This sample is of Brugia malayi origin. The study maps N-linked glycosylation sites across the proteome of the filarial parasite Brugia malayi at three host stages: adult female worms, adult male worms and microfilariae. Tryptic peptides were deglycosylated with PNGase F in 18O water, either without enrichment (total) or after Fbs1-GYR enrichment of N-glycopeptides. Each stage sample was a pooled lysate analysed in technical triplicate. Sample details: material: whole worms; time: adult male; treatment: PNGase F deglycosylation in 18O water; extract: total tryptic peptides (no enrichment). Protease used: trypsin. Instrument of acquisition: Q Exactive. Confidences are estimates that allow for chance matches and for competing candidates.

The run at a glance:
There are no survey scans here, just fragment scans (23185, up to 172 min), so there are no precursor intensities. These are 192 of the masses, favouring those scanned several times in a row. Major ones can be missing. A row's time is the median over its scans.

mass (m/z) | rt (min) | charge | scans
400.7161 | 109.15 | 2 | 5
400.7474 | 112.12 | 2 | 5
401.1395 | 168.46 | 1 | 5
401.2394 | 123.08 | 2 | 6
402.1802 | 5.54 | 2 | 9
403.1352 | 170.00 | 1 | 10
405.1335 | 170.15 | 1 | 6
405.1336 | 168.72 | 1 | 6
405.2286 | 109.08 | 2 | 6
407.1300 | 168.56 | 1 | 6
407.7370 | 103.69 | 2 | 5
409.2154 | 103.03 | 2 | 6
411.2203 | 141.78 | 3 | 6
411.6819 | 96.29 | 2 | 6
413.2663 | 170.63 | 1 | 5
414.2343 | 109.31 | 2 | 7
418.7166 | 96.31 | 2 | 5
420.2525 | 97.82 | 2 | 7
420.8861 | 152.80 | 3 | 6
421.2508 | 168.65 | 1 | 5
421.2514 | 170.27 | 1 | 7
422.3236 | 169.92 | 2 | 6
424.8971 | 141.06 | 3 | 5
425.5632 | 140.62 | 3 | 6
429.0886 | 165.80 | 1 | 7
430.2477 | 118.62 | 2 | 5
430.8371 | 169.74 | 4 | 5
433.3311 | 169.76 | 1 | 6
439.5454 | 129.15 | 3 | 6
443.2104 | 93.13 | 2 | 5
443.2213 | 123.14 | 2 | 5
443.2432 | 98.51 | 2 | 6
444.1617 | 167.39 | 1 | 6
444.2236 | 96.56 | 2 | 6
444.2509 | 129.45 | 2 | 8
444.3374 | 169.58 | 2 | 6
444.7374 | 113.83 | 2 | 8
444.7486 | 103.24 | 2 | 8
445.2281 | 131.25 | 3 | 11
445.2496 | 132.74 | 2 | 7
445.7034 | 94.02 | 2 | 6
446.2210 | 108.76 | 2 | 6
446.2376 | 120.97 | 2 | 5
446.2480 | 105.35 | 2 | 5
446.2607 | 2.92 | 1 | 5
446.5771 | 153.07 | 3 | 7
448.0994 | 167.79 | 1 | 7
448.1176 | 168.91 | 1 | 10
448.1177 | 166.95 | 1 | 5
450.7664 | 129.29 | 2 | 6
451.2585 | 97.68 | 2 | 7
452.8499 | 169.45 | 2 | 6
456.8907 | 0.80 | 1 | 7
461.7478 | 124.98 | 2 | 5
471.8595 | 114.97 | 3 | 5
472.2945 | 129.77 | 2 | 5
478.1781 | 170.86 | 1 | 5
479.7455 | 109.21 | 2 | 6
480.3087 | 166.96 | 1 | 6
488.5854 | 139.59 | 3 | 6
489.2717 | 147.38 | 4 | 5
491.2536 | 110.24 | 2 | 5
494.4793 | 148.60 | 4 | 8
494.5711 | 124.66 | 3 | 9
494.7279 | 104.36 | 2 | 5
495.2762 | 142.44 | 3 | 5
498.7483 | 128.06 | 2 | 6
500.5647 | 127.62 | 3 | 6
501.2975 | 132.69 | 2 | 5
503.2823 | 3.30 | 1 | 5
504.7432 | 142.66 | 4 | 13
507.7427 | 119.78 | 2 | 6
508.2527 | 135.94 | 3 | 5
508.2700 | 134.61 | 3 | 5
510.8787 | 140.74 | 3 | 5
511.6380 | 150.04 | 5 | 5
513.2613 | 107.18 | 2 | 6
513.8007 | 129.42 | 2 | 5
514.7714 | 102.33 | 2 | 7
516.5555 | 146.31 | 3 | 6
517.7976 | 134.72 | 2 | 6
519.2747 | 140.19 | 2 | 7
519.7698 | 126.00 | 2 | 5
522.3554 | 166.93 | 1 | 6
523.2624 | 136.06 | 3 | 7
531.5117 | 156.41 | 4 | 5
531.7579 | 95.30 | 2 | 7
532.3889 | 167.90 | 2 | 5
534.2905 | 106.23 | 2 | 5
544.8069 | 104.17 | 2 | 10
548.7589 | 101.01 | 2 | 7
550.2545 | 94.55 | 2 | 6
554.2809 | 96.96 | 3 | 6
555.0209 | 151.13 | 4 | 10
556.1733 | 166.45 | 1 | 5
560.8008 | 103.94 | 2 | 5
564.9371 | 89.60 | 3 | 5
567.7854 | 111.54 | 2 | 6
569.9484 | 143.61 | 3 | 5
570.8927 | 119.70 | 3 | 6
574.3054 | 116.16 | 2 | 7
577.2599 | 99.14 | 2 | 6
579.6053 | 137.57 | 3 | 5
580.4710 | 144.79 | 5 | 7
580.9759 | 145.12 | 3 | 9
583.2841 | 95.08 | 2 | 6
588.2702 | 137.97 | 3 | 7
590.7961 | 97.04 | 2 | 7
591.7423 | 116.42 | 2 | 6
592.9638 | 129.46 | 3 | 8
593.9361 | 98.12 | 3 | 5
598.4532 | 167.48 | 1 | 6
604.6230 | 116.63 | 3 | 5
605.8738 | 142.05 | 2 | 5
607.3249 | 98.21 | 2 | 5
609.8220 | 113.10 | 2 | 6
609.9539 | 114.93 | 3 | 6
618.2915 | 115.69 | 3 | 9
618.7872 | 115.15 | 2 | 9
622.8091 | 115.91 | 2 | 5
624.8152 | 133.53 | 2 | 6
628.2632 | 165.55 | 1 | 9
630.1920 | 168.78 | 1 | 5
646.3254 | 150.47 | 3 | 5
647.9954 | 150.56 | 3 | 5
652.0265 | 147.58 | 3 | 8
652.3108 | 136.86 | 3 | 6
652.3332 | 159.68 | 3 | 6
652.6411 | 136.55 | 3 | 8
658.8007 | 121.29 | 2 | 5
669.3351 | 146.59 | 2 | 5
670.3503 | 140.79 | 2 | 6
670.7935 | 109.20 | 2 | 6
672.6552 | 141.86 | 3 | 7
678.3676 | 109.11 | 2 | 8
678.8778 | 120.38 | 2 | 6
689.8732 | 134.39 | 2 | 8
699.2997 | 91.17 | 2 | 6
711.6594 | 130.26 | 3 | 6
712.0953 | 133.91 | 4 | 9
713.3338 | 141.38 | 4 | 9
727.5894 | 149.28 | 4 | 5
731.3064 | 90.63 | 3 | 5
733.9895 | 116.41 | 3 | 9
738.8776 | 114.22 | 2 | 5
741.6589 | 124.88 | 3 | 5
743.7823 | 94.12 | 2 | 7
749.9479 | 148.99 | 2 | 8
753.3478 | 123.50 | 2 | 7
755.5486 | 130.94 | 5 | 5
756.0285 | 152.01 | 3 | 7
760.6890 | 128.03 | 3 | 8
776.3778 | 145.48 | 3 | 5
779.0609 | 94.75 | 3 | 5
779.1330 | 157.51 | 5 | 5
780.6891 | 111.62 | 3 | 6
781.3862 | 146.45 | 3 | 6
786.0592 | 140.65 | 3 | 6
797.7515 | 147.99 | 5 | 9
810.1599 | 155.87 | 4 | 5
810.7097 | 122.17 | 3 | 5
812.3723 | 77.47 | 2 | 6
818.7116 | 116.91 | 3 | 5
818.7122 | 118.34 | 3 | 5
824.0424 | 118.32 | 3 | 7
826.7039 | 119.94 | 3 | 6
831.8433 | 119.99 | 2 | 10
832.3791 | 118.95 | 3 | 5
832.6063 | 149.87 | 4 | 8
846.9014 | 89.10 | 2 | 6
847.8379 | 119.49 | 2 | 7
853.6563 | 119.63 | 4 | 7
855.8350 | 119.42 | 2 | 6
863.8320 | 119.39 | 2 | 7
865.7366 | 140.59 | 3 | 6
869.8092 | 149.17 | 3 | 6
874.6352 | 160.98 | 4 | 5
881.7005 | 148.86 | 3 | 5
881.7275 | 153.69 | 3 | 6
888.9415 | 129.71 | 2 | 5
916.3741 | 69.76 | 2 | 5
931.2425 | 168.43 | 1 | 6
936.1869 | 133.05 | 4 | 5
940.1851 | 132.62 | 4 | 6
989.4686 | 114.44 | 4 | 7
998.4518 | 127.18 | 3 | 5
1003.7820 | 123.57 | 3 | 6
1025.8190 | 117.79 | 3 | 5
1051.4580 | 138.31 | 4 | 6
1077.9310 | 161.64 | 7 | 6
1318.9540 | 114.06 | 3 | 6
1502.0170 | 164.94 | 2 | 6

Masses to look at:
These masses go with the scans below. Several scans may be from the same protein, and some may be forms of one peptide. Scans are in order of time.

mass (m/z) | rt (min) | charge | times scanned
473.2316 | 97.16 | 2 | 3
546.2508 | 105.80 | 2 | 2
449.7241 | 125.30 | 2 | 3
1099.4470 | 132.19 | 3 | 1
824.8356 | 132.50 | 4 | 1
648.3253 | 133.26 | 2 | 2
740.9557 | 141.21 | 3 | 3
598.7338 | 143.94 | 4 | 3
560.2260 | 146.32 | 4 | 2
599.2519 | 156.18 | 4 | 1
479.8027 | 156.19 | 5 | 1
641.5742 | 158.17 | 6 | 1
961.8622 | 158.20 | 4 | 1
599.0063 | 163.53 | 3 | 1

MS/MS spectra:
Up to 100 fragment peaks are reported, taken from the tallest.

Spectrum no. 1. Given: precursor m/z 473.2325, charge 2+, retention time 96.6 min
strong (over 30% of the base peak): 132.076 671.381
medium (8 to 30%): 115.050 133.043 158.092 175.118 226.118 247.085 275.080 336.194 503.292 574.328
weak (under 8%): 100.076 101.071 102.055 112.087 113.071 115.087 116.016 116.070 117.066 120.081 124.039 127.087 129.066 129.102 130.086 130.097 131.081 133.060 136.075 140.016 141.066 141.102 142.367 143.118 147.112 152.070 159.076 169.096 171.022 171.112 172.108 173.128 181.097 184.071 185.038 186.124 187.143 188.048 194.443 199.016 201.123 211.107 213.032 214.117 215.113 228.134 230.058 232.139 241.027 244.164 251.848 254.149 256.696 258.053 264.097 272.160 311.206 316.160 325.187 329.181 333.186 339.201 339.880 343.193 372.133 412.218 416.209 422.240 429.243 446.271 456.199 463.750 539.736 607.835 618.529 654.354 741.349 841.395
Explained peaks: 101.071 -> internal AG-CO | 112.087 -> immonium R-NH3 | 129.066 -> internal AG | 131.081 -> internal TG-CO | 133.043 -> immonium C(cam) | 141.066 -> internal TG-H2O | 141.102 -> internal PA-CO | 143.118 -> internal GL-CO | 158.092 -> y_1-NH3 | 159.076 -> internal TG | 169.096 -> internal PA | 171.112 -> internal GL | 175.118 -> y_1 | 215.113 -> y_2-NH3 | 226.118 -> internal PAG | 232.139 -> y_2 | 247.085 -> a_2 | 254.149 -> internal GLT-H2O | 258.053 -> b_2-NH3 | 272.160 -> internal GLT | 275.080 -> b_2 | 316.160 -> y_3-NH3 | 329.181 -> internal GLTG | 333.186 -> y_3 | 336.194 -> y_7 2+ | 339.201 -> internal PAGL | 343.193 -> internal AGLT | 372.133 -> b_3 | 416.209 -> y_8 2+ | 429.243 -> y_4-NH3 | 446.271 -> y_4 | 503.292 -> y_5 | 574.328 -> y_6 | 654.354 -> y_7-NH3 | 671.381 -> y_7
Leading candidate: NC(+57.02)PAGLTGR, firm
Source protein: UNC-52/Perlecan, putative (Bm8494, A0A4E9FES7)

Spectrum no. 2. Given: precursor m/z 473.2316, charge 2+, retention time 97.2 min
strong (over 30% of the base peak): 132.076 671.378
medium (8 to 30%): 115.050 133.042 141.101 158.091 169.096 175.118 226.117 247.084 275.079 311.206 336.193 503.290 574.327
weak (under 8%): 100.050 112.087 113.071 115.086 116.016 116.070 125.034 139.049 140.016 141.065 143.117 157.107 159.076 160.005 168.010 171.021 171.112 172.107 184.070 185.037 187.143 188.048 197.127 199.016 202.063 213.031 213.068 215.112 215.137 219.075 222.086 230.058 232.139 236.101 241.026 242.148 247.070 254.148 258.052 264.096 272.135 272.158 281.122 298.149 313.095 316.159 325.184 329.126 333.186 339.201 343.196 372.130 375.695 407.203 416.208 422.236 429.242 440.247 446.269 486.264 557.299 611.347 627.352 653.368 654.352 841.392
Same precursor as scan 1. The peaks in common include that scan's y_2, y_3, y_4, y_5, y_6, y_7, y_7 2+ and y_8 2+.
Explained peaks: 112.087 -> immonium R-NH3 | 133.042 -> immonium C(cam) | 141.065 -> internal TG-H2O | 141.101 -> internal PA-CO | 143.117 -> internal GL-CO | 157.107 -> y_1-H2O | 158.091 -> y_1-NH3 | 159.076 -> internal TG | 169.096 -> internal PA | 171.112 -> internal GL | 175.118 -> y_1 | 187.143 -> internal LT-CO | 197.127 -> internal LT-H2O | 215.112 -> y_2-NH3 | 215.137 -> internal LT | 226.117 -> internal PAG | 232.139 -> y_2 | 242.148 -> internal AGL | 247.084 -> a_2 | 254.148 -> internal GLT-H2O | 258.052 -> b_2-NH3 | 272.158 -> internal GLT | 275.079 -> b_2 | 316.159 -> y_3-NH3 | 329.126 -> internal C(+57.02)PA | 333.186 -> y_3 | 336.193 -> y_7 2+ | 339.201 -> internal PAGL | 343.196 -> internal AGLT | 372.130 -> b_3 | 407.203 -> y_8-H2O 2+ | 416.208 -> y_8 2+ | 429.242 -> y_4-NH3 | 440.247 -> internal PAGLT | 446.269 -> y_4 | 486.264 -> y_5-NH3 | 503.290 -> y_5 | 557.299 -> y_6-NH3 | 574.327 -> y_6 | 653.368 -> y_7-H2O | 654.352 -> y_7-NH3 | 671.378 -> y_7
Leading candidate: NC(+57.02)PAGLTGR, firm
Source protein: UNC-52/Perlecan, putative (Bm8494, A0A4E9FES7)

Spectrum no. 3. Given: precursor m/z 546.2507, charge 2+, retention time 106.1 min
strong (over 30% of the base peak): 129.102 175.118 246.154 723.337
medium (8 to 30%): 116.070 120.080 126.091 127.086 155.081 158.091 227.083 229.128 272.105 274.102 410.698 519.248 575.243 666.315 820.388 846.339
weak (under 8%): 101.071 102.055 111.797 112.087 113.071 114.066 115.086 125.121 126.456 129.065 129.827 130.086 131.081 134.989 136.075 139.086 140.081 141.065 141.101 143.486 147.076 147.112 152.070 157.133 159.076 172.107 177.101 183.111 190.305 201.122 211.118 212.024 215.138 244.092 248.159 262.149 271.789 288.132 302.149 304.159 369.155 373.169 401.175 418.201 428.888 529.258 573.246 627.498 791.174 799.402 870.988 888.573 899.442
Explained peaks: 112.087 -> immonium R-NH3 | 120.080 -> immonium F | 127.086 -> internal PG-CO | 131.081 -> internal TG-CO | 141.065 -> internal TG-H2O | 155.081 -> internal PG | 158.091 -> y_1-NH3 | 159.076 -> internal TG | 175.118 -> y_1 | 229.128 -> y_2-NH3 | 244.092 -> internal GDA | 246.154 -> y_2 | 272.105 -> b_2 | 274.102 -> internal TGD | 302.149 -> internal PGF | 369.155 -> b_3 | 401.175 -> y_4-NH3 | 410.698 -> y_8 2+ | 418.201 -> y_4 | 519.248 -> y_5 | 573.246 -> b_5 | 575.243 -> internal PGFTGD | 666.315 -> y_6 | 723.337 -> y_7 | 820.388 -> y_8 | 846.339 -> b_8
Leading candidate: C(+39.99)KPGFTGDAR, fair
Source protein: UNC-52/Perlecan, putative (Bm8494, A0A4E9FES7), if the peptide is right

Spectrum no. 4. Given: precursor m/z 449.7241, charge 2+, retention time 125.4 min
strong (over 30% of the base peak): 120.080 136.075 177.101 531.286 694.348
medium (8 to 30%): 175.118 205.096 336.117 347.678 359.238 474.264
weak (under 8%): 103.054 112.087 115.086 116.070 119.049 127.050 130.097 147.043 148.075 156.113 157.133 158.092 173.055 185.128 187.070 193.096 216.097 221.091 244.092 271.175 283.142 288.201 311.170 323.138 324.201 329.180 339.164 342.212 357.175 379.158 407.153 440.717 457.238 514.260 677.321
Explained peaks: 112.087 -> immonium R-NH3 | 120.080 -> immonium F | 136.075 -> immonium Y | 157.133 -> internal AL-CO | 158.092 -> y_1-NH3 | 173.055 -> internal GD | 175.118 -> y_1 | 177.101 -> a_2 | 185.128 -> internal AL | 187.070 -> internal DA | 193.096 -> internal YG-CO | 205.096 -> b_2 | 221.091 -> internal YG | 244.092 -> internal GDA | 271.175 -> y_2-NH3 | 288.201 -> y_2 | 336.117 -> internal YGD | 339.164 -> y_6-NH3 2+ | 342.212 -> y_3-NH3 | 347.678 -> y_6 2+ | 357.175 -> internal GDAL | 359.238 -> y_3 | 407.153 -> internal YGDA | 440.717 -> p-H2O 2+ | 457.238 -> y_4-NH3 | 474.264 -> y_4 | 514.260 -> y_5-NH3 | 531.286 -> y_5 | 677.321 -> y_6-NH3 | 694.348 -> y_6
Leading candidate: GFYGDALR, firm
Source protein: UNC-52/Perlecan, putative (Bm8494, A0A4E9FES7)

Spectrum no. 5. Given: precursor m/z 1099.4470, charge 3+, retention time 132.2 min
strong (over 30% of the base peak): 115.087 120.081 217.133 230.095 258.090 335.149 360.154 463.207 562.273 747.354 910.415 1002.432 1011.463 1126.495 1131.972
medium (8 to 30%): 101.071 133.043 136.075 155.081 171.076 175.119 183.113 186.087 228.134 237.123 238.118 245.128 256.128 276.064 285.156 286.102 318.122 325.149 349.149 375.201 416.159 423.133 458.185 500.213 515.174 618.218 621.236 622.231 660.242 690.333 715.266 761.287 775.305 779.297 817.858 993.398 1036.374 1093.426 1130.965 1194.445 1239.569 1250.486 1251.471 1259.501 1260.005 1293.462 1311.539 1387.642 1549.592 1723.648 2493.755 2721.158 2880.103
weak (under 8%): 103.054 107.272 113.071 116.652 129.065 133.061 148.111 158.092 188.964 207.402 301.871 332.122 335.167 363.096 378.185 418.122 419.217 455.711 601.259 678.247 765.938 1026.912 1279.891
Explained peaks: 101.071 -> immonium Q | 120.081 -> immonium F | 133.043 -> immonium C(cam) | 136.075 -> immonium Y | 155.081 -> internal PG | 158.092 -> y_1-NH3 | 175.119 -> y_1 | 186.087 -> internal GQ | 217.133 -> internal PF-CO | 228.134 -> a_3 | 230.095 -> internal PC(+57.02)-CO | 238.118 -> b_3-H2O | 245.128 -> internal PF | 256.128 -> b_3 | 258.090 -> internal PC(+57.02) | 276.064 -> internal DC(+57.02) | 285.156 -> internal GQV | 318.122 -> y_2-NH3 | 335.149 -> y_2 | 349.149 -> internal YGQ | 360.154 -> internal PFD | 363.096 -> internal SDC(+57.02) | 416.159 -> internal C(+57.02)PGT | 418.122 -> internal C(+57.02)PC(+57.02) | 423.133 -> internal FDC(+57.02) | 455.711 -> y_7 2+ | 458.185 -> internal PGTSD | 463.207 -> y_3 | 500.213 -> b_5-H2O | 515.174 -> internal PC(+57.02)PC(+57.02) | 562.273 -> y_4 | 618.218 -> internal PGTSDC(+57.02) | 660.242 -> b_6-H2O | 678.247 -> b_6 | 690.333 -> y_5 | 747.354 -> y_6 | 761.287 -> b_7-H2O | 779.297 -> b_7 | 910.415 -> y_7 | 1002.432 -> y_17 2+ | 1011.463 -> y_8 | 1036.374 -> b_9 | 1093.426 -> p-H2O 3+ | 1126.495 -> y_9 | 1130.965 -> y_19 2+ | 1239.569 -> y_10 | 1259.501 -> y_21 2+ | 1260.005 -> y_21 2+ isotope | 1293.462 -> b_11
Leading candidate: GTPFDC(+57.02)TPC(+57.02)PC(+57.02)PGTSDC(+57.02)FLDTYGQVQC(+57.02)R, firm
Source protein: UNC-52/Perlecan, putative (Bm8494, A0A4E9FES7)

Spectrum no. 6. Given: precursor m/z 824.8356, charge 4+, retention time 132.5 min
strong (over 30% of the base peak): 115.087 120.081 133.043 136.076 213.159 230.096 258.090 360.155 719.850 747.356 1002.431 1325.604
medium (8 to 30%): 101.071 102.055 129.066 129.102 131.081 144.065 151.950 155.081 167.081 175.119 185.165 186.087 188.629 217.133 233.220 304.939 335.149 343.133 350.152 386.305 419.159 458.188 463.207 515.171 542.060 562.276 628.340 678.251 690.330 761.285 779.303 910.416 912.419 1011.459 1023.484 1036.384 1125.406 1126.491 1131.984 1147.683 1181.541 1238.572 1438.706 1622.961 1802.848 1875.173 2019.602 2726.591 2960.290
The same neutral mass as scan 5, at another charge and at about the same time. Shared peaks include scan 5's y_3, y_4, y_5, y_6, y_7, y_8, y_9 and y_17 2+.
Explained peaks: 101.071 -> immonium Q | 120.081 -> immonium F | 131.081 -> a_2 | 133.043 -> immonium C(cam) | 136.076 -> immonium Y | 175.119 -> y_1 | 335.149 -> y_2 | 360.155 -> internal PFD | 458.188 -> internal PGTSD | 463.207 -> y_3 | 515.171 -> internal PC(+57.02)PC(+57.02) | 562.276 -> y_4 | 678.251 -> b_6 | 690.330 -> y_5 | 747.356 -> y_6 | 761.285 -> b_7-H2O | 779.303 -> b_7 | 910.416 -> y_7 | 1002.431 -> y_17 2+ | 1011.459 -> y_8 | 1036.384 -> b_9 | 1126.491 -> y_9
Leading candidate: GTPFDC(+57.02)TPC(+57.02)PC(+57.02)PGTSDC(+57.02)FLDTYGQVQC(+57.02)R, good
Source protein: UNC-52/Perlecan, putative (Bm8494, A0A4E9FES7)

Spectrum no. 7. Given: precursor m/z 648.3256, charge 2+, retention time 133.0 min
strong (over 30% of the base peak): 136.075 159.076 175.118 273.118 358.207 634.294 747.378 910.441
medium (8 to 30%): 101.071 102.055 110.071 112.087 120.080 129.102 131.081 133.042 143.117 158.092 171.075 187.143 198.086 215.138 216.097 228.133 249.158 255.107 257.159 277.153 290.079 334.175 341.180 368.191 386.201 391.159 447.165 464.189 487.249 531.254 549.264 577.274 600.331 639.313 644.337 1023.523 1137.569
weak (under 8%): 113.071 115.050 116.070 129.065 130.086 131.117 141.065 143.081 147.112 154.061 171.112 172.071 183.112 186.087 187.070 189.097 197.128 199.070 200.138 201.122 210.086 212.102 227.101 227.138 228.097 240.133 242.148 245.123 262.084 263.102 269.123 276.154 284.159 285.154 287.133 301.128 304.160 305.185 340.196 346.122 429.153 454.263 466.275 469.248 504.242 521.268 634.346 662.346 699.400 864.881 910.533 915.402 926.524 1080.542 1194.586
Explained peaks: 102.055 -> immonium E | 112.087 -> immonium R-NH3 | 115.050 -> internal GG | 131.081 -> a_2 | 133.042 -> immonium C(cam) | 136.075 -> immonium Y | 141.065 -> b_2-H2O | 143.117 -> internal GL-CO | 158.092 -> y_1-NH3 | 159.076 -> b_2 | 171.112 -> internal GL | 172.071 -> internal GGG | 175.118 -> y_1 | 198.086 -> b_3-H2O | 216.097 -> b_3 | 228.133 -> internal GGL | 245.123 -> a_4 | 249.158 -> internal LY-CO | 255.107 -> b_4-H2O | 262.084 -> internal C(+57.02)E-CO | 273.118 -> b_4 | 277.153 -> internal LY | 285.154 -> internal GGGL | 287.133 -> y_2-NH3 | 290.079 -> internal C(+57.02)E | 304.160 -> y_2 | 334.175 -> internal GLY | 358.207 -> a_5 | 368.191 -> b_5-H2O | 386.201 -> b_5 | 447.165 -> y_3-NH3 | 464.189 -> y_3 | 521.268 -> a_6 | 531.254 -> b_6-H2O | 549.264 -> b_6 | 577.274 -> y_4 | 634.294 -> y_5 | 639.313 -> p-H2O 2+ | 644.337 -> b_7-H2O | 662.346 -> b_7 | 747.378 -> y_6 | 910.441 -> y_7 | 1023.523 -> y_8 | 1080.542 -> y_9 | 1137.569 -> y_10 | 1194.586 -> y_11
Leading candidate: TGGGLYLGLC(+57.02)ER, firm
Source protein: UNC-52/Perlecan, putative (Bm8494, A0A4E9FES7)

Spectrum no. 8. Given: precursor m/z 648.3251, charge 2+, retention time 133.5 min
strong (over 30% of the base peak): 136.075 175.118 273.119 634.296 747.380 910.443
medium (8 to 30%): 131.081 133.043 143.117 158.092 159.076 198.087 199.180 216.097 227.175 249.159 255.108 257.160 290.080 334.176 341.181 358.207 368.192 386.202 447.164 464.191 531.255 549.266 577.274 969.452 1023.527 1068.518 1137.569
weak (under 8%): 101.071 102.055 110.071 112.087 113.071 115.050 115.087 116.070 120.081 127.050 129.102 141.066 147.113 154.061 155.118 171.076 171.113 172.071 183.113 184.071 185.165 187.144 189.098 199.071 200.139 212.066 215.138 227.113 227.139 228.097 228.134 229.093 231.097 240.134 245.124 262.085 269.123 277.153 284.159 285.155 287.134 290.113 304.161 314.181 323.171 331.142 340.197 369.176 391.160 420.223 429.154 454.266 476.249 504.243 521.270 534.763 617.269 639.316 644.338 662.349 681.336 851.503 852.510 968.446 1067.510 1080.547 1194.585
Same precursor as scan 7. The peaks in common include that scan's y_4, y_5, y_6, y_7, y_8, y_9, y_10 and y_11.
Explained peaks: 102.055 -> immonium E | 112.087 -> immonium R-NH3 | 115.050 -> internal GG | 131.081 -> a_2 | 133.043 -> immonium C(cam) | 136.075 -> immonium Y | 141.066 -> b_2-H2O | 143.117 -> internal GL-CO | 158.092 -> y_1-NH3 | 159.076 -> b_2 | 171.113 -> internal GL | 172.071 -> internal GGG | 175.118 -> y_1 | 198.087 -> b_3-H2O | 216.097 -> b_3 | 228.134 -> internal GGL | 245.124 -> a_4 | 249.159 -> internal LY-CO | 255.108 -> b_4-H2O | 262.085 -> internal C(+57.02)E-CO | 273.119 -> b_4 | 277.153 -> internal LY | 285.155 -> internal GGGL | 287.134 -> y_2-NH3 | 290.080 -> internal C(+57.02)E | 304.161 -> y_2 | 331.142 -> internal GLC(+57.02) | 334.176 -> internal GLY | 358.207 -> a_5 | 368.192 -> b_5-H2O | 386.202 -> b_5 | 447.164 -> y_3-NH3 | 464.191 -> y_3 | 521.270 -> a_6 | 531.255 -> b_6-H2O | 549.266 -> b_6 | 577.274 -> y_4 | 617.269 -> y_5-NH3 | 634.296 -> y_5 | 639.316 -> p-H2O 2+ | 644.338 -> b_7-H2O | 662.349 -> b_7 | 747.380 -> y_6 | 910.443 -> y_7 | 1023.527 -> y_8 | 1080.547 -> y_9 | 1137.569 -> y_10 | 1194.585 -> y_11
Leading candidate: TGGGLYLGLC(+57.02)ER, firm
Source protein: UNC-52/Perlecan, putative (Bm8494, A0A4E9FES7)

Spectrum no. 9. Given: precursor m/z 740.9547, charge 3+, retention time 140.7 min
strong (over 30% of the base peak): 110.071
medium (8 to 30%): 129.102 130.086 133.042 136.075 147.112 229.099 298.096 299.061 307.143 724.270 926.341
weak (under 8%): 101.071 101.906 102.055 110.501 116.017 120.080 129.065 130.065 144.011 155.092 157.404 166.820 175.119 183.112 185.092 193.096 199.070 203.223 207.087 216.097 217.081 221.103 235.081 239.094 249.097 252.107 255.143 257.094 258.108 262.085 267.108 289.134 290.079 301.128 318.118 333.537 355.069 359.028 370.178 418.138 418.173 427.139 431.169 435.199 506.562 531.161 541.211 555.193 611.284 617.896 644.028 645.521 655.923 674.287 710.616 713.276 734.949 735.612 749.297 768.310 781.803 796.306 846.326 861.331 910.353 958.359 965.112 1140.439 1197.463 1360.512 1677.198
Explained peaks: 101.071 -> immonium Q | 102.055 -> immonium E | 110.071 -> immonium H | 116.017 -> a_1 | 129.102 -> y_1-H2O | 130.086 -> y_1-NH3 | 133.042 -> immonium C(cam) | 136.075 -> immonium Y | 147.112 -> y_1 | 216.097 -> internal NT | 229.099 -> a_2 | 249.097 -> internal EH-H2O | 252.107 -> internal HN | 257.094 -> b_2 | 258.108 -> internal EQ | 262.085 -> internal C(+57.02)E-CO | 267.108 -> internal EH | 289.134 -> y_2-H2O | 290.079 -> internal C(+57.02)E | 298.096 -> internal HC(+57.02) | 301.128 -> internal YH | 307.143 -> y_2 | 370.178 -> b_3 | 418.138 -> internal C(+57.02)EQ | 418.173 -> y_3-NH3 | 427.139 -> internal C(+57.02)EH | 431.169 -> y_6 2+ | 435.199 -> y_3 | 541.211 -> y_8 2+ | 555.193 -> internal HC(+57.02)EQ | 617.896 -> y_14 3+ | 713.276 -> y_11 2+ | 724.270 -> y_5 | 734.949 -> p-H2O 3+ | 749.297 -> b_12 2+ | 768.310 -> a_6 | 781.803 -> y_12 2+ | 796.306 -> b_6 | 846.326 -> y_13 2+ | 861.331 -> y_6 | 910.353 -> b_7 | 926.341 -> y_14 2+ | 1140.439 -> b_9 | 1197.463 -> b_10 | 1360.512 -> b_11
Leading candidate: C(+39.99)LLC(+57.02)EHNTEGYHC(+57.02)EQC(+57.02)K, fair
Source protein: UNC-52/Perlecan, putative (Bm8494, A0A4E9FES7), if the peptide is right

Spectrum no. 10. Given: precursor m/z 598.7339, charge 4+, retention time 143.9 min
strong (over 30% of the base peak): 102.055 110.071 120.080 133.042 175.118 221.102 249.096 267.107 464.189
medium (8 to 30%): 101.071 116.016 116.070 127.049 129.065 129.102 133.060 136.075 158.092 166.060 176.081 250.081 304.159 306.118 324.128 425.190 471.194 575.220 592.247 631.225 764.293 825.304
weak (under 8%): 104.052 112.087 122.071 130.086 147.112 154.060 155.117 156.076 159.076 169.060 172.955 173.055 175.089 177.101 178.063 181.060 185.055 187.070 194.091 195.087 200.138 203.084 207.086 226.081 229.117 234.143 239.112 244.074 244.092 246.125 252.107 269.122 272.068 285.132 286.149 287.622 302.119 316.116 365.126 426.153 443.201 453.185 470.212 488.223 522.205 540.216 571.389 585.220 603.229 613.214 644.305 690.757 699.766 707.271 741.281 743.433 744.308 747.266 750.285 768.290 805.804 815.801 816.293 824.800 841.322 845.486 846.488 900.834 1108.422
Explained peaks: 101.071 -> immonium Q | 102.055 -> a_1 | 110.071 -> immonium H | 112.087 -> immonium R-NH3 | 120.080 -> immonium F | 133.042 -> immonium C(cam) | 158.092 -> y_1-NH3 | 159.076 -> internal EG-CO | 169.060 -> internal EG-H2O | 173.055 -> internal GD | 175.118 -> y_1 | 187.070 -> internal EG | 195.087 -> internal HG | 229.117 -> internal LD | 239.112 -> a_2 | 244.092 -> internal DQ | 249.096 -> b_2-H2O | 252.107 -> internal HN | 267.107 -> b_2 | 286.149 -> y_2-H2O | 287.622 -> y_4-H2O 2+ | 304.159 -> y_2 | 306.118 -> b_3-H2O | 316.116 -> b_5 2+ | 324.128 -> b_3 | 365.126 -> internal GFC(+57.02) | 426.153 -> internal C(+57.02)QH | 443.201 -> a_4 | 453.185 -> b_4-H2O | 464.189 -> y_3 | 471.194 -> b_4 | 575.220 -> y_4-NH3 | 592.247 -> y_4 | 603.229 -> a_5 | 613.214 -> b_5-H2O | 631.225 -> b_5 | 690.757 -> b_11-H2O 2+ | 699.766 -> b_11 2+ | 707.271 -> y_5 | 741.281 -> b_12-H2O 2+ | 744.308 -> b_6 | 747.266 -> y_6-NH3 | 750.285 -> b_12 2+ | 764.293 -> y_6 | 805.804 -> b_13-H2O 2+ | 815.801 -> y_13-H2O 2+ | 816.293 -> y_13-NH3 2+ | 824.800 -> y_13 2+ | 825.304 -> y_13 2+ isotope | 841.322 -> b_7-H2O | 900.834 -> b_15 2+ | 1108.422 -> y_9
Leading candidate: EHGFC(+57.02)LDC(+57.02)QHNTEGDQC(+57.02)ER, firm
Source protein: UNC-52/Perlecan, putative (Bm8494, A0A4E9FES7)

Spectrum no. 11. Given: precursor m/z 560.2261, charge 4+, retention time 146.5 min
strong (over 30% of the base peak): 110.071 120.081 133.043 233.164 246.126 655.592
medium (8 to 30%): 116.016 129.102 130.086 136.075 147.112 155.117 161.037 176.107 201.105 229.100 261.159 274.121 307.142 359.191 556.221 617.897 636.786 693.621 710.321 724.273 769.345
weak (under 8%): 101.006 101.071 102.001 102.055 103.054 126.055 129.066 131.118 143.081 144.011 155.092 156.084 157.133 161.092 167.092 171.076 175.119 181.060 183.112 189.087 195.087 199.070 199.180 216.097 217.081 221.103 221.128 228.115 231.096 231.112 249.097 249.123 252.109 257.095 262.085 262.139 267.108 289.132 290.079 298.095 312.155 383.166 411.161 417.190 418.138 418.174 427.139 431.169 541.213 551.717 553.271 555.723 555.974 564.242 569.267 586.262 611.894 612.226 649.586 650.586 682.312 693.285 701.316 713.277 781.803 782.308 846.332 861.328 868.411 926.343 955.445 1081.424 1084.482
Explained peaks: 101.071 -> immonium Q | 102.055 -> immonium E | 110.071 -> immonium H | 129.102 -> y_1-H2O | 130.086 -> y_1-NH3 | 133.043 -> a_1 | 136.075 -> immonium Y | 147.112 -> y_1 | 216.097 -> internal NT | 231.096 -> internal TE | 246.126 -> a_2 | 249.097 -> internal EH-H2O | 252.109 -> internal HN | 262.085 -> internal C(+57.02)E-CO | 267.108 -> internal EH | 274.121 -> b_2 | 289.132 -> y_2-H2O | 290.079 -> internal C(+57.02)E | 298.095 -> internal HC(+57.02) | 307.142 -> y_2 | 417.190 -> y_3-H2O | 418.138 -> internal C(+57.02)EQ | 418.174 -> y_3-NH3 | 427.139 -> internal C(+57.02)EH | 431.169 -> y_6 2+ | 541.213 -> y_8 2+ | 555.723 -> p-H2O 4+ | 555.974 -> p-H2O 4+ isotope | 556.221 -> p-H2O 4+ 2nd isotope | 564.242 -> y_4 | 617.897 -> y_14 3+ | 655.592 -> y_15 3+ | 693.285 -> y_16 3+ | 693.621 -> y_16 3+ isotope | 713.277 -> y_11 2+ | 724.273 -> y_5 | 781.803 -> y_12 2+ | 782.308 -> y_12 2+ isotope | 846.332 -> y_13 2+ | 861.328 -> y_6 | 926.343 -> y_14 2+ | 1081.424 -> y_8
Leading candidate: C(+57.02)LLC(+57.02)EHNTEGYHC(+57.02)EQC(+57.02)K, firm
Source protein: UNC-52/Perlecan, putative (Bm8494, A0A4E9FES7)

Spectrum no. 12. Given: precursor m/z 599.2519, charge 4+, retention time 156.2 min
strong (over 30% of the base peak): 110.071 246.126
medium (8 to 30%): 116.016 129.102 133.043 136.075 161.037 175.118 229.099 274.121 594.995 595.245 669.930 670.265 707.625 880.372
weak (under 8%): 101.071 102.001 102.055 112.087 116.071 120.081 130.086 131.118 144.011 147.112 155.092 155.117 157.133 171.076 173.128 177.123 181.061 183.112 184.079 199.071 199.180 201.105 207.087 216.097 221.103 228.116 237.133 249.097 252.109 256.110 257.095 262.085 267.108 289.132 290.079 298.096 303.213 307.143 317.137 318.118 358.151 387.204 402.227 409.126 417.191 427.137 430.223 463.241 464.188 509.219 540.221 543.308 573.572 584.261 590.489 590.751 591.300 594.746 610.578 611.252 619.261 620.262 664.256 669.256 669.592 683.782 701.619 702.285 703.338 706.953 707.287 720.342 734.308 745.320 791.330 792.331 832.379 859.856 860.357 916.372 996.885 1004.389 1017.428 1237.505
Against scan 11, the neutral mass is about 156.10 Da heavier. Shared peaks include that scan's b_2. Shifted by that mass: that scan's y_1 to 303.213 (y_2 here), y_2 to 463.241 (y_3 here), y_4 to 720.342 (y_5 here), y_5 to 880.372 (y_6 here), y_6 to 1017.428 (y_7 here).
Explained peaks: 101.071 -> immonium Q | 102.055 -> immonium E | 110.071 -> immonium H | 112.087 -> immonium R-NH3 | 133.043 -> a_1 | 136.075 -> immonium Y | 175.118 -> y_1 | 216.097 -> internal NT | 246.126 -> a_2 | 249.097 -> internal EH-H2O | 252.109 -> internal HN | 256.110 -> b_2-H2O | 262.085 -> internal C(+57.02)E-CO | 267.108 -> internal EH | 274.121 -> b_2 | 289.132 -> internal C(+57.02)K | 290.079 -> internal C(+57.02)E | 298.096 -> internal HC(+57.02) | 303.213 -> y_2 | 358.151 -> internal GYH | 387.204 -> b_3 | 409.126 -> internal C(+57.02)EH-H2O | 417.191 -> internal QC(+57.02)K | 427.137 -> internal C(+57.02)EH | 463.241 -> y_3 | 464.188 -> b_7 2+ | 509.219 -> y_7 2+ | 540.221 -> internal LC(+57.02)EH | 573.572 -> y_13 3+ | 590.751 -> y_8 2+ | 591.300 -> y_4 | 594.746 -> p-H2O 4+ | 594.995 -> p-NH3 4+ | 595.245 -> p-NH3 4+ isotope | 619.261 -> y_9 2+ | 669.930 -> y_15 3+ | 670.265 -> y_15 3+ isotope | 683.782 -> y_10 2+ | 707.625 -> y_16 3+ | 720.342 -> y_5 | 734.308 -> y_11 2+ | 745.320 -> y_17 3+ | 791.330 -> y_12 2+ | 859.856 -> y_13 2+ | 860.357 -> y_13 2+ isotope | 880.372 -> y_6 | 1004.389 -> y_15 2+ | 1017.428 -> y_7 | 1237.505 -> y_9
Leading candidate: C(+57.02)LLC(+57.02)EHNTEGYHC(+57.02)EQC(+57.02)KR, firm
Source protein: UNC-52/Perlecan, putative (Bm8494, A0A4E9FES7)

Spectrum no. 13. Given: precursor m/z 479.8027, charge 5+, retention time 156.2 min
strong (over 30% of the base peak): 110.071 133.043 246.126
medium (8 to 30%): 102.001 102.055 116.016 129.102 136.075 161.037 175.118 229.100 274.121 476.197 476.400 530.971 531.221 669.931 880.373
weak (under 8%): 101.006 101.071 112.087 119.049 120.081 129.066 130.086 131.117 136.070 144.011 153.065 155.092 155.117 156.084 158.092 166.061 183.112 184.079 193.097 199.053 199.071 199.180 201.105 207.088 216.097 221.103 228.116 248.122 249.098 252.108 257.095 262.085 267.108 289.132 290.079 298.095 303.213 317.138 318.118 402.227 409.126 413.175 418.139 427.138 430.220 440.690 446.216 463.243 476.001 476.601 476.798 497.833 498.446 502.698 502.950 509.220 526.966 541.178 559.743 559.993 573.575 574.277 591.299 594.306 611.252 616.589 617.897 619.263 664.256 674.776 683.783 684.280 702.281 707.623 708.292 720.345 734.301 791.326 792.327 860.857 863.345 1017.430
Explained peaks: 101.071 -> immonium Q | 102.055 -> immonium E | 110.071 -> immonium H | 112.087 -> immonium R-NH3 | 133.043 -> a_1 | 136.075 -> immonium Y | 158.092 -> y_1-NH3 | 175.118 -> y_1 | 216.097 -> internal NT | 246.126 -> a_2 | 249.098 -> internal EH-H2O | 252.108 -> internal HN | 262.085 -> internal C(+57.02)E-CO | 267.108 -> internal EH | 274.121 -> b_2 | 289.132 -> internal C(+57.02)K | 290.079 -> internal C(+57.02)E | 298.095 -> internal HC(+57.02) | 303.213 -> y_2 | 409.126 -> internal C(+57.02)EH-H2O | 413.175 -> y_9 3+ | 418.139 -> internal C(+57.02)EQ | 427.138 -> internal C(+57.02)EH | 440.690 -> y_6 2+ | 446.216 -> y_3-NH3 | 463.243 -> y_3 | 476.001 -> p-H2O 5+ | 476.197 -> p-NH3 5+ | 476.400 -> p-NH3 5+ isotope | 476.601 -> p-NH3 5+ 2nd isotope | 476.798 -> p-NH3 5+ 3rd isotope | 509.220 -> y_7 2+ | 541.178 -> internal C(+57.02)EHN | 573.575 -> y_13 3+ | 574.277 -> y_4-NH3 | 591.299 -> y_4 | 616.589 -> y_14 3+ | 619.263 -> y_9 2+ | 669.931 -> y_15 3+ | 674.776 -> y_10-H2O 2+ | 683.783 -> y_10 2+ | 684.280 -> y_10 2+ isotope | 707.623 -> y_16 3+ | 720.345 -> y_5 | 734.301 -> y_11 2+ | 791.326 -> y_12 2+ | 863.345 -> y_6-NH3 | 880.373 -> y_6 | 1017.430 -> y_7
Leading candidate: C(+57.02)LLC(+57.02)EHNTEGYHC(+57.02)EQC(+57.02)KR as its M+1 isotope, firm
Source protein: UNC-52/Perlecan, putative (Bm8494, A0A4E9FES7)

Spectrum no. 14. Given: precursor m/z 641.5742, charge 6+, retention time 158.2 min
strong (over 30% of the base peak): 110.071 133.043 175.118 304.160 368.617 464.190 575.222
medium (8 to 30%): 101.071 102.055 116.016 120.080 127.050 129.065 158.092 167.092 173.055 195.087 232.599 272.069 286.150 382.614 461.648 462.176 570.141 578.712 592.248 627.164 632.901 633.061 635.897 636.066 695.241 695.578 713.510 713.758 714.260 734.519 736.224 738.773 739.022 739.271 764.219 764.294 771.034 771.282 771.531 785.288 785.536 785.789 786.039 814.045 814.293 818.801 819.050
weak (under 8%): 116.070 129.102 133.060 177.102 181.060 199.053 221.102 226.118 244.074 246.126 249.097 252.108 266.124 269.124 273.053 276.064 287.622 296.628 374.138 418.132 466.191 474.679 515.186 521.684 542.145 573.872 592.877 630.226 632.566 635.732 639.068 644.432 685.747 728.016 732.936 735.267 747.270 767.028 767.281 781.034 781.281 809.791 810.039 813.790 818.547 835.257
Relative to scan 10, this peptide measures about 1452.50 Da heavier. The peaks in common include scan 10's y_1, y_2, y_3, y_4 and y_6.
Explained peaks: 101.071 -> immonium Q | 102.055 -> immonium E | 110.071 -> immonium H | 116.016 -> a_1 | 120.080 -> immonium F | 133.043 -> immonium C(cam) | 158.092 -> y_1-NH3 | 167.092 -> internal HG-CO | 173.055 -> internal GD | 175.118 -> y_1 | 195.087 -> internal HG | 232.599 -> y_3 2+ | 252.108 -> internal HN | 266.124 -> internal QH | 273.053 -> b_2 | 276.064 -> internal C(+57.02)D | 286.150 -> y_2-H2O | 287.622 -> y_4-H2O 2+ | 296.628 -> y_4 2+ | 304.160 -> y_2 | 374.138 -> y_6-NH3 2+ | 382.614 -> b_6 2+ | 418.132 -> b_7 2+ | 461.648 -> b_8 2+ | 464.190 -> y_3 | 542.145 -> a_4 | 570.141 -> b_4 | 573.872 -> b_14 3+ | 575.222 -> y_4-NH3 | 592.248 -> y_4 | 592.877 -> b_15 3+ | 627.164 -> b_5 | 695.241 -> b_17 3+ | 695.578 -> b_17 3+ isotope | 732.936 -> b_18 3+ | 736.224 -> a_6 | 747.270 -> y_6-NH3 | 764.219 -> b_6 | 764.294 -> y_6 | 771.282 -> b_19 3+ | 835.257 -> b_7
Leading candidate: C(+39.99)EC(+57.02)HGHASQC(+57.02)DKEHGFC(+57.02)LDC(+57.02)QHNTEGDQC(+57.02)ER, fair
Source protein: UNC-52/Perlecan, putative (Bm8494, A0A4E9FES7), if the peptide is right

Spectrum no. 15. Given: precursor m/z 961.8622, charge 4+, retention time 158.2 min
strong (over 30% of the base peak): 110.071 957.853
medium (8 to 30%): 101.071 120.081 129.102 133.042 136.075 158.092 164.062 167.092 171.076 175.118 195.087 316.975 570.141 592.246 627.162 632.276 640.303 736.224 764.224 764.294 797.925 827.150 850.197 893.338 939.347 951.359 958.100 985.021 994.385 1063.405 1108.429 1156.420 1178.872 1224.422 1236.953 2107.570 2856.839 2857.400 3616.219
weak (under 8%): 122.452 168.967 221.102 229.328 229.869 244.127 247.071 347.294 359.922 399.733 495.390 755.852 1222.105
Explained peaks: 101.071 -> immonium Q | 110.071 -> immonium H | 120.081 -> immonium F | 133.042 -> immonium C(cam) | 158.092 -> y_1-NH3 | 175.118 -> y_1 | 570.141 -> b_4 | 592.246 -> y_4 | 627.162 -> b_5 | 736.224 -> a_6 | 764.224 -> b_6 | 764.294 -> y_6 | 893.338 -> y_7 | 994.385 -> y_8 | 1063.405 -> y_17 2+ | 1108.429 -> y_9 | 1156.420 -> b_19 2+
Leading candidate: C(+39.99)EC(+57.02)HGHASQC(+57.02)DKEHGFC(+57.02)LDC(+57.02)QHNTEGDQC(+57.02)ER, tentative
Source protein: UNC-52/Perlecan, putative (Bm8494, A0A4E9FES7), if the peptide is right

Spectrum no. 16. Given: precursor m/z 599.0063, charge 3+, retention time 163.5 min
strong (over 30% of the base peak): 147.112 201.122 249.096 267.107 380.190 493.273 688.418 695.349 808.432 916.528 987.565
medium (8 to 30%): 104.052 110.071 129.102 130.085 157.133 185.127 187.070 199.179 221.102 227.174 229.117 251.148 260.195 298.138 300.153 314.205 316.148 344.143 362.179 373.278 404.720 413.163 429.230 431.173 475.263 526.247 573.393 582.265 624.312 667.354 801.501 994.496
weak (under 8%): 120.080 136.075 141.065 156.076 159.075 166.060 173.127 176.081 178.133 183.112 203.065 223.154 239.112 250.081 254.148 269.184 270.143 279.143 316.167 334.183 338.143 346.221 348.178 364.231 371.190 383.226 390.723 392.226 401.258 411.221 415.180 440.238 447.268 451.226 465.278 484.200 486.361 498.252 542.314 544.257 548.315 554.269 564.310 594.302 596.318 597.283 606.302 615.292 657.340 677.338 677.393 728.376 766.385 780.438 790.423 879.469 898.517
Explained peaks: 104.052 -> immonium M | 110.071 -> immonium H | 129.102 -> y_1-H2O | 130.085 -> y_1-NH3 | 147.112 -> y_1 | 157.133 -> internal AL-CO | 159.075 -> internal AD-CO | 173.127 -> internal SL-CO | 183.112 -> internal SL-H2O | 185.127 -> internal AL | 187.070 -> internal AD | 199.179 -> internal LL-CO | 201.122 -> internal SL | 203.065 -> internal DS | 223.154 -> internal HL-CO | 227.174 -> internal LL | 229.117 -> internal DL | 239.112 -> a_2 | 249.096 -> b_2-H2O | 251.148 -> internal HL | 260.195 -> y_2 | 267.107 -> b_2 | 298.138 -> internal LDS-H2O | 300.153 -> internal LAD | 314.205 -> internal SLL | 316.148 -> internal LDS | 316.167 -> internal LMA | 344.143 -> internal DLD | 348.178 -> b_6 2+ | 362.179 -> b_3-H2O | 364.231 -> internal HLL | 371.190 -> internal ALAD | 373.278 -> y_3 | 380.190 -> b_3 | 401.258 -> y_7 2+ | 404.720 -> b_7 2+ | 415.180 -> internal ADLD | 429.230 -> internal LDSL | 431.173 -> internal DLDS | 440.238 -> b_8 2+ | 465.278 -> a_4 | 475.263 -> b_4-H2O | 486.361 -> y_4 | 493.273 -> b_4 | 542.314 -> y_10-NH3 2+ | 573.393 -> y_5 | 596.318 -> a_5 | 606.302 -> b_5-H2O | 624.312 -> b_5 | 667.354 -> a_6 | 677.338 -> b_6-H2O | 688.418 -> y_6 | 695.349 -> b_6 | 780.438 -> a_7 | 790.423 -> b_7-H2O | 801.501 -> y_7 | 808.432 -> b_7 | 879.469 -> b_8 | 898.517 -> y_8-H2O | 916.528 -> y_8 | 987.565 -> y_9 | 994.496 -> b_9
Leading candidate: EHLLMALADLDSLLIK, firm
Source protein: UNC-52/Perlecan, putative (Bm8494, A0A4E9FES7)

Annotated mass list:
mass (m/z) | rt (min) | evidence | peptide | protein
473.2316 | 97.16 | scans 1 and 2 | NC(+57.02)PAGLTGR | UNC-52/Perlecan, putative (A0A4E9FES7)
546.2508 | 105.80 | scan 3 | C(+39.99)KPGFTGDAR (uncertain) | UNC-52/Perlecan, putative (A0A4E9FES7), if the peptide is right
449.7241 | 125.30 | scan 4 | GFYGDALR | UNC-52/Perlecan, putative (A0A4E9FES7)
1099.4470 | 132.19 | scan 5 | GTPFDC(+57.02)TPC(+57.02)PC(+57.02)PGTSDC(+57.02)FLDTYGQVQC(+57.02)R | UNC-52/Perlecan, putative (A0A4E9FES7)
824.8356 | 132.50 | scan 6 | GTPFDC(+57.02)TPC(+57.02)PC(+57.02)PGTSDC(+57.02)FLDTYGQVQC(+57.02)R | UNC-52/Perlecan, putative (A0A4E9FES7)
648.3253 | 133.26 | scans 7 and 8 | TGGGLYLGLC(+57.02)ER | UNC-52/Perlecan, putative (A0A4E9FES7)
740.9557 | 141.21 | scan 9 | C(+39.99)LLC(+57.02)EHNTEGYHC(+57.02)EQC(+57.02)K (uncertain) | UNC-52/Perlecan, putative (A0A4E9FES7), if the peptide is right
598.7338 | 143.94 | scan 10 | EHGFC(+57.02)LDC(+57.02)QHNTEGDQC(+57.02)ER | UNC-52/Perlecan, putative (A0A4E9FES7)
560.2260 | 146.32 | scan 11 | C(+57.02)LLC(+57.02)EHNTEGYHC(+57.02)EQC(+57.02)K | UNC-52/Perlecan, putative (A0A4E9FES7)
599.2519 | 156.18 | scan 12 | C(+57.02)LLC(+57.02)EHNTEGYHC(+57.02)EQC(+57.02)KR | UNC-52/Perlecan, putative (A0A4E9FES7)
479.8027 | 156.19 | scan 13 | C(+57.02)LLC(+57.02)EHNTEGYHC(+57.02)EQC(+57.02)KR as its M+1 isotope | UNC-52/Perlecan, putative (A0A4E9FES7)
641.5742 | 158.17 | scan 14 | C(+39.99)EC(+57.02)HGHASQC(+57.02)DKEHGFC(+57.02)LDC(+57.02)QHNTEGDQC(+57.02)ER (uncertain) | UNC-52/Perlecan, putative (A0A4E9FES7), if the peptide is right
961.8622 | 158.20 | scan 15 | C(+39.99)EC(+57.02)HGHASQC(+57.02)DKEHGFC(+57.02)LDC(+57.02)QHNTEGDQC(+57.02)ER (only a guess) | UNC-52/Perlecan, putative (A0A4E9FES7), if the peptide is right
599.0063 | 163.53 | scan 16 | EHLLMALADLDSLLIK | UNC-52/Perlecan, putative (A0A4E9FES7)

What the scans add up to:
- Scans 1, 2, 4, 5, 6, 7, 8, 10, 11, 12, 13 and 16: 8 peptides of UNC-52/Perlecan, putative (Bm8494, A0A4E9FES7). These scans cover residues 864-879, 936-947, 960-978 and 1020-1082 of its 3391 residues. Scans 3, 9, 14 and 15 may belong here too.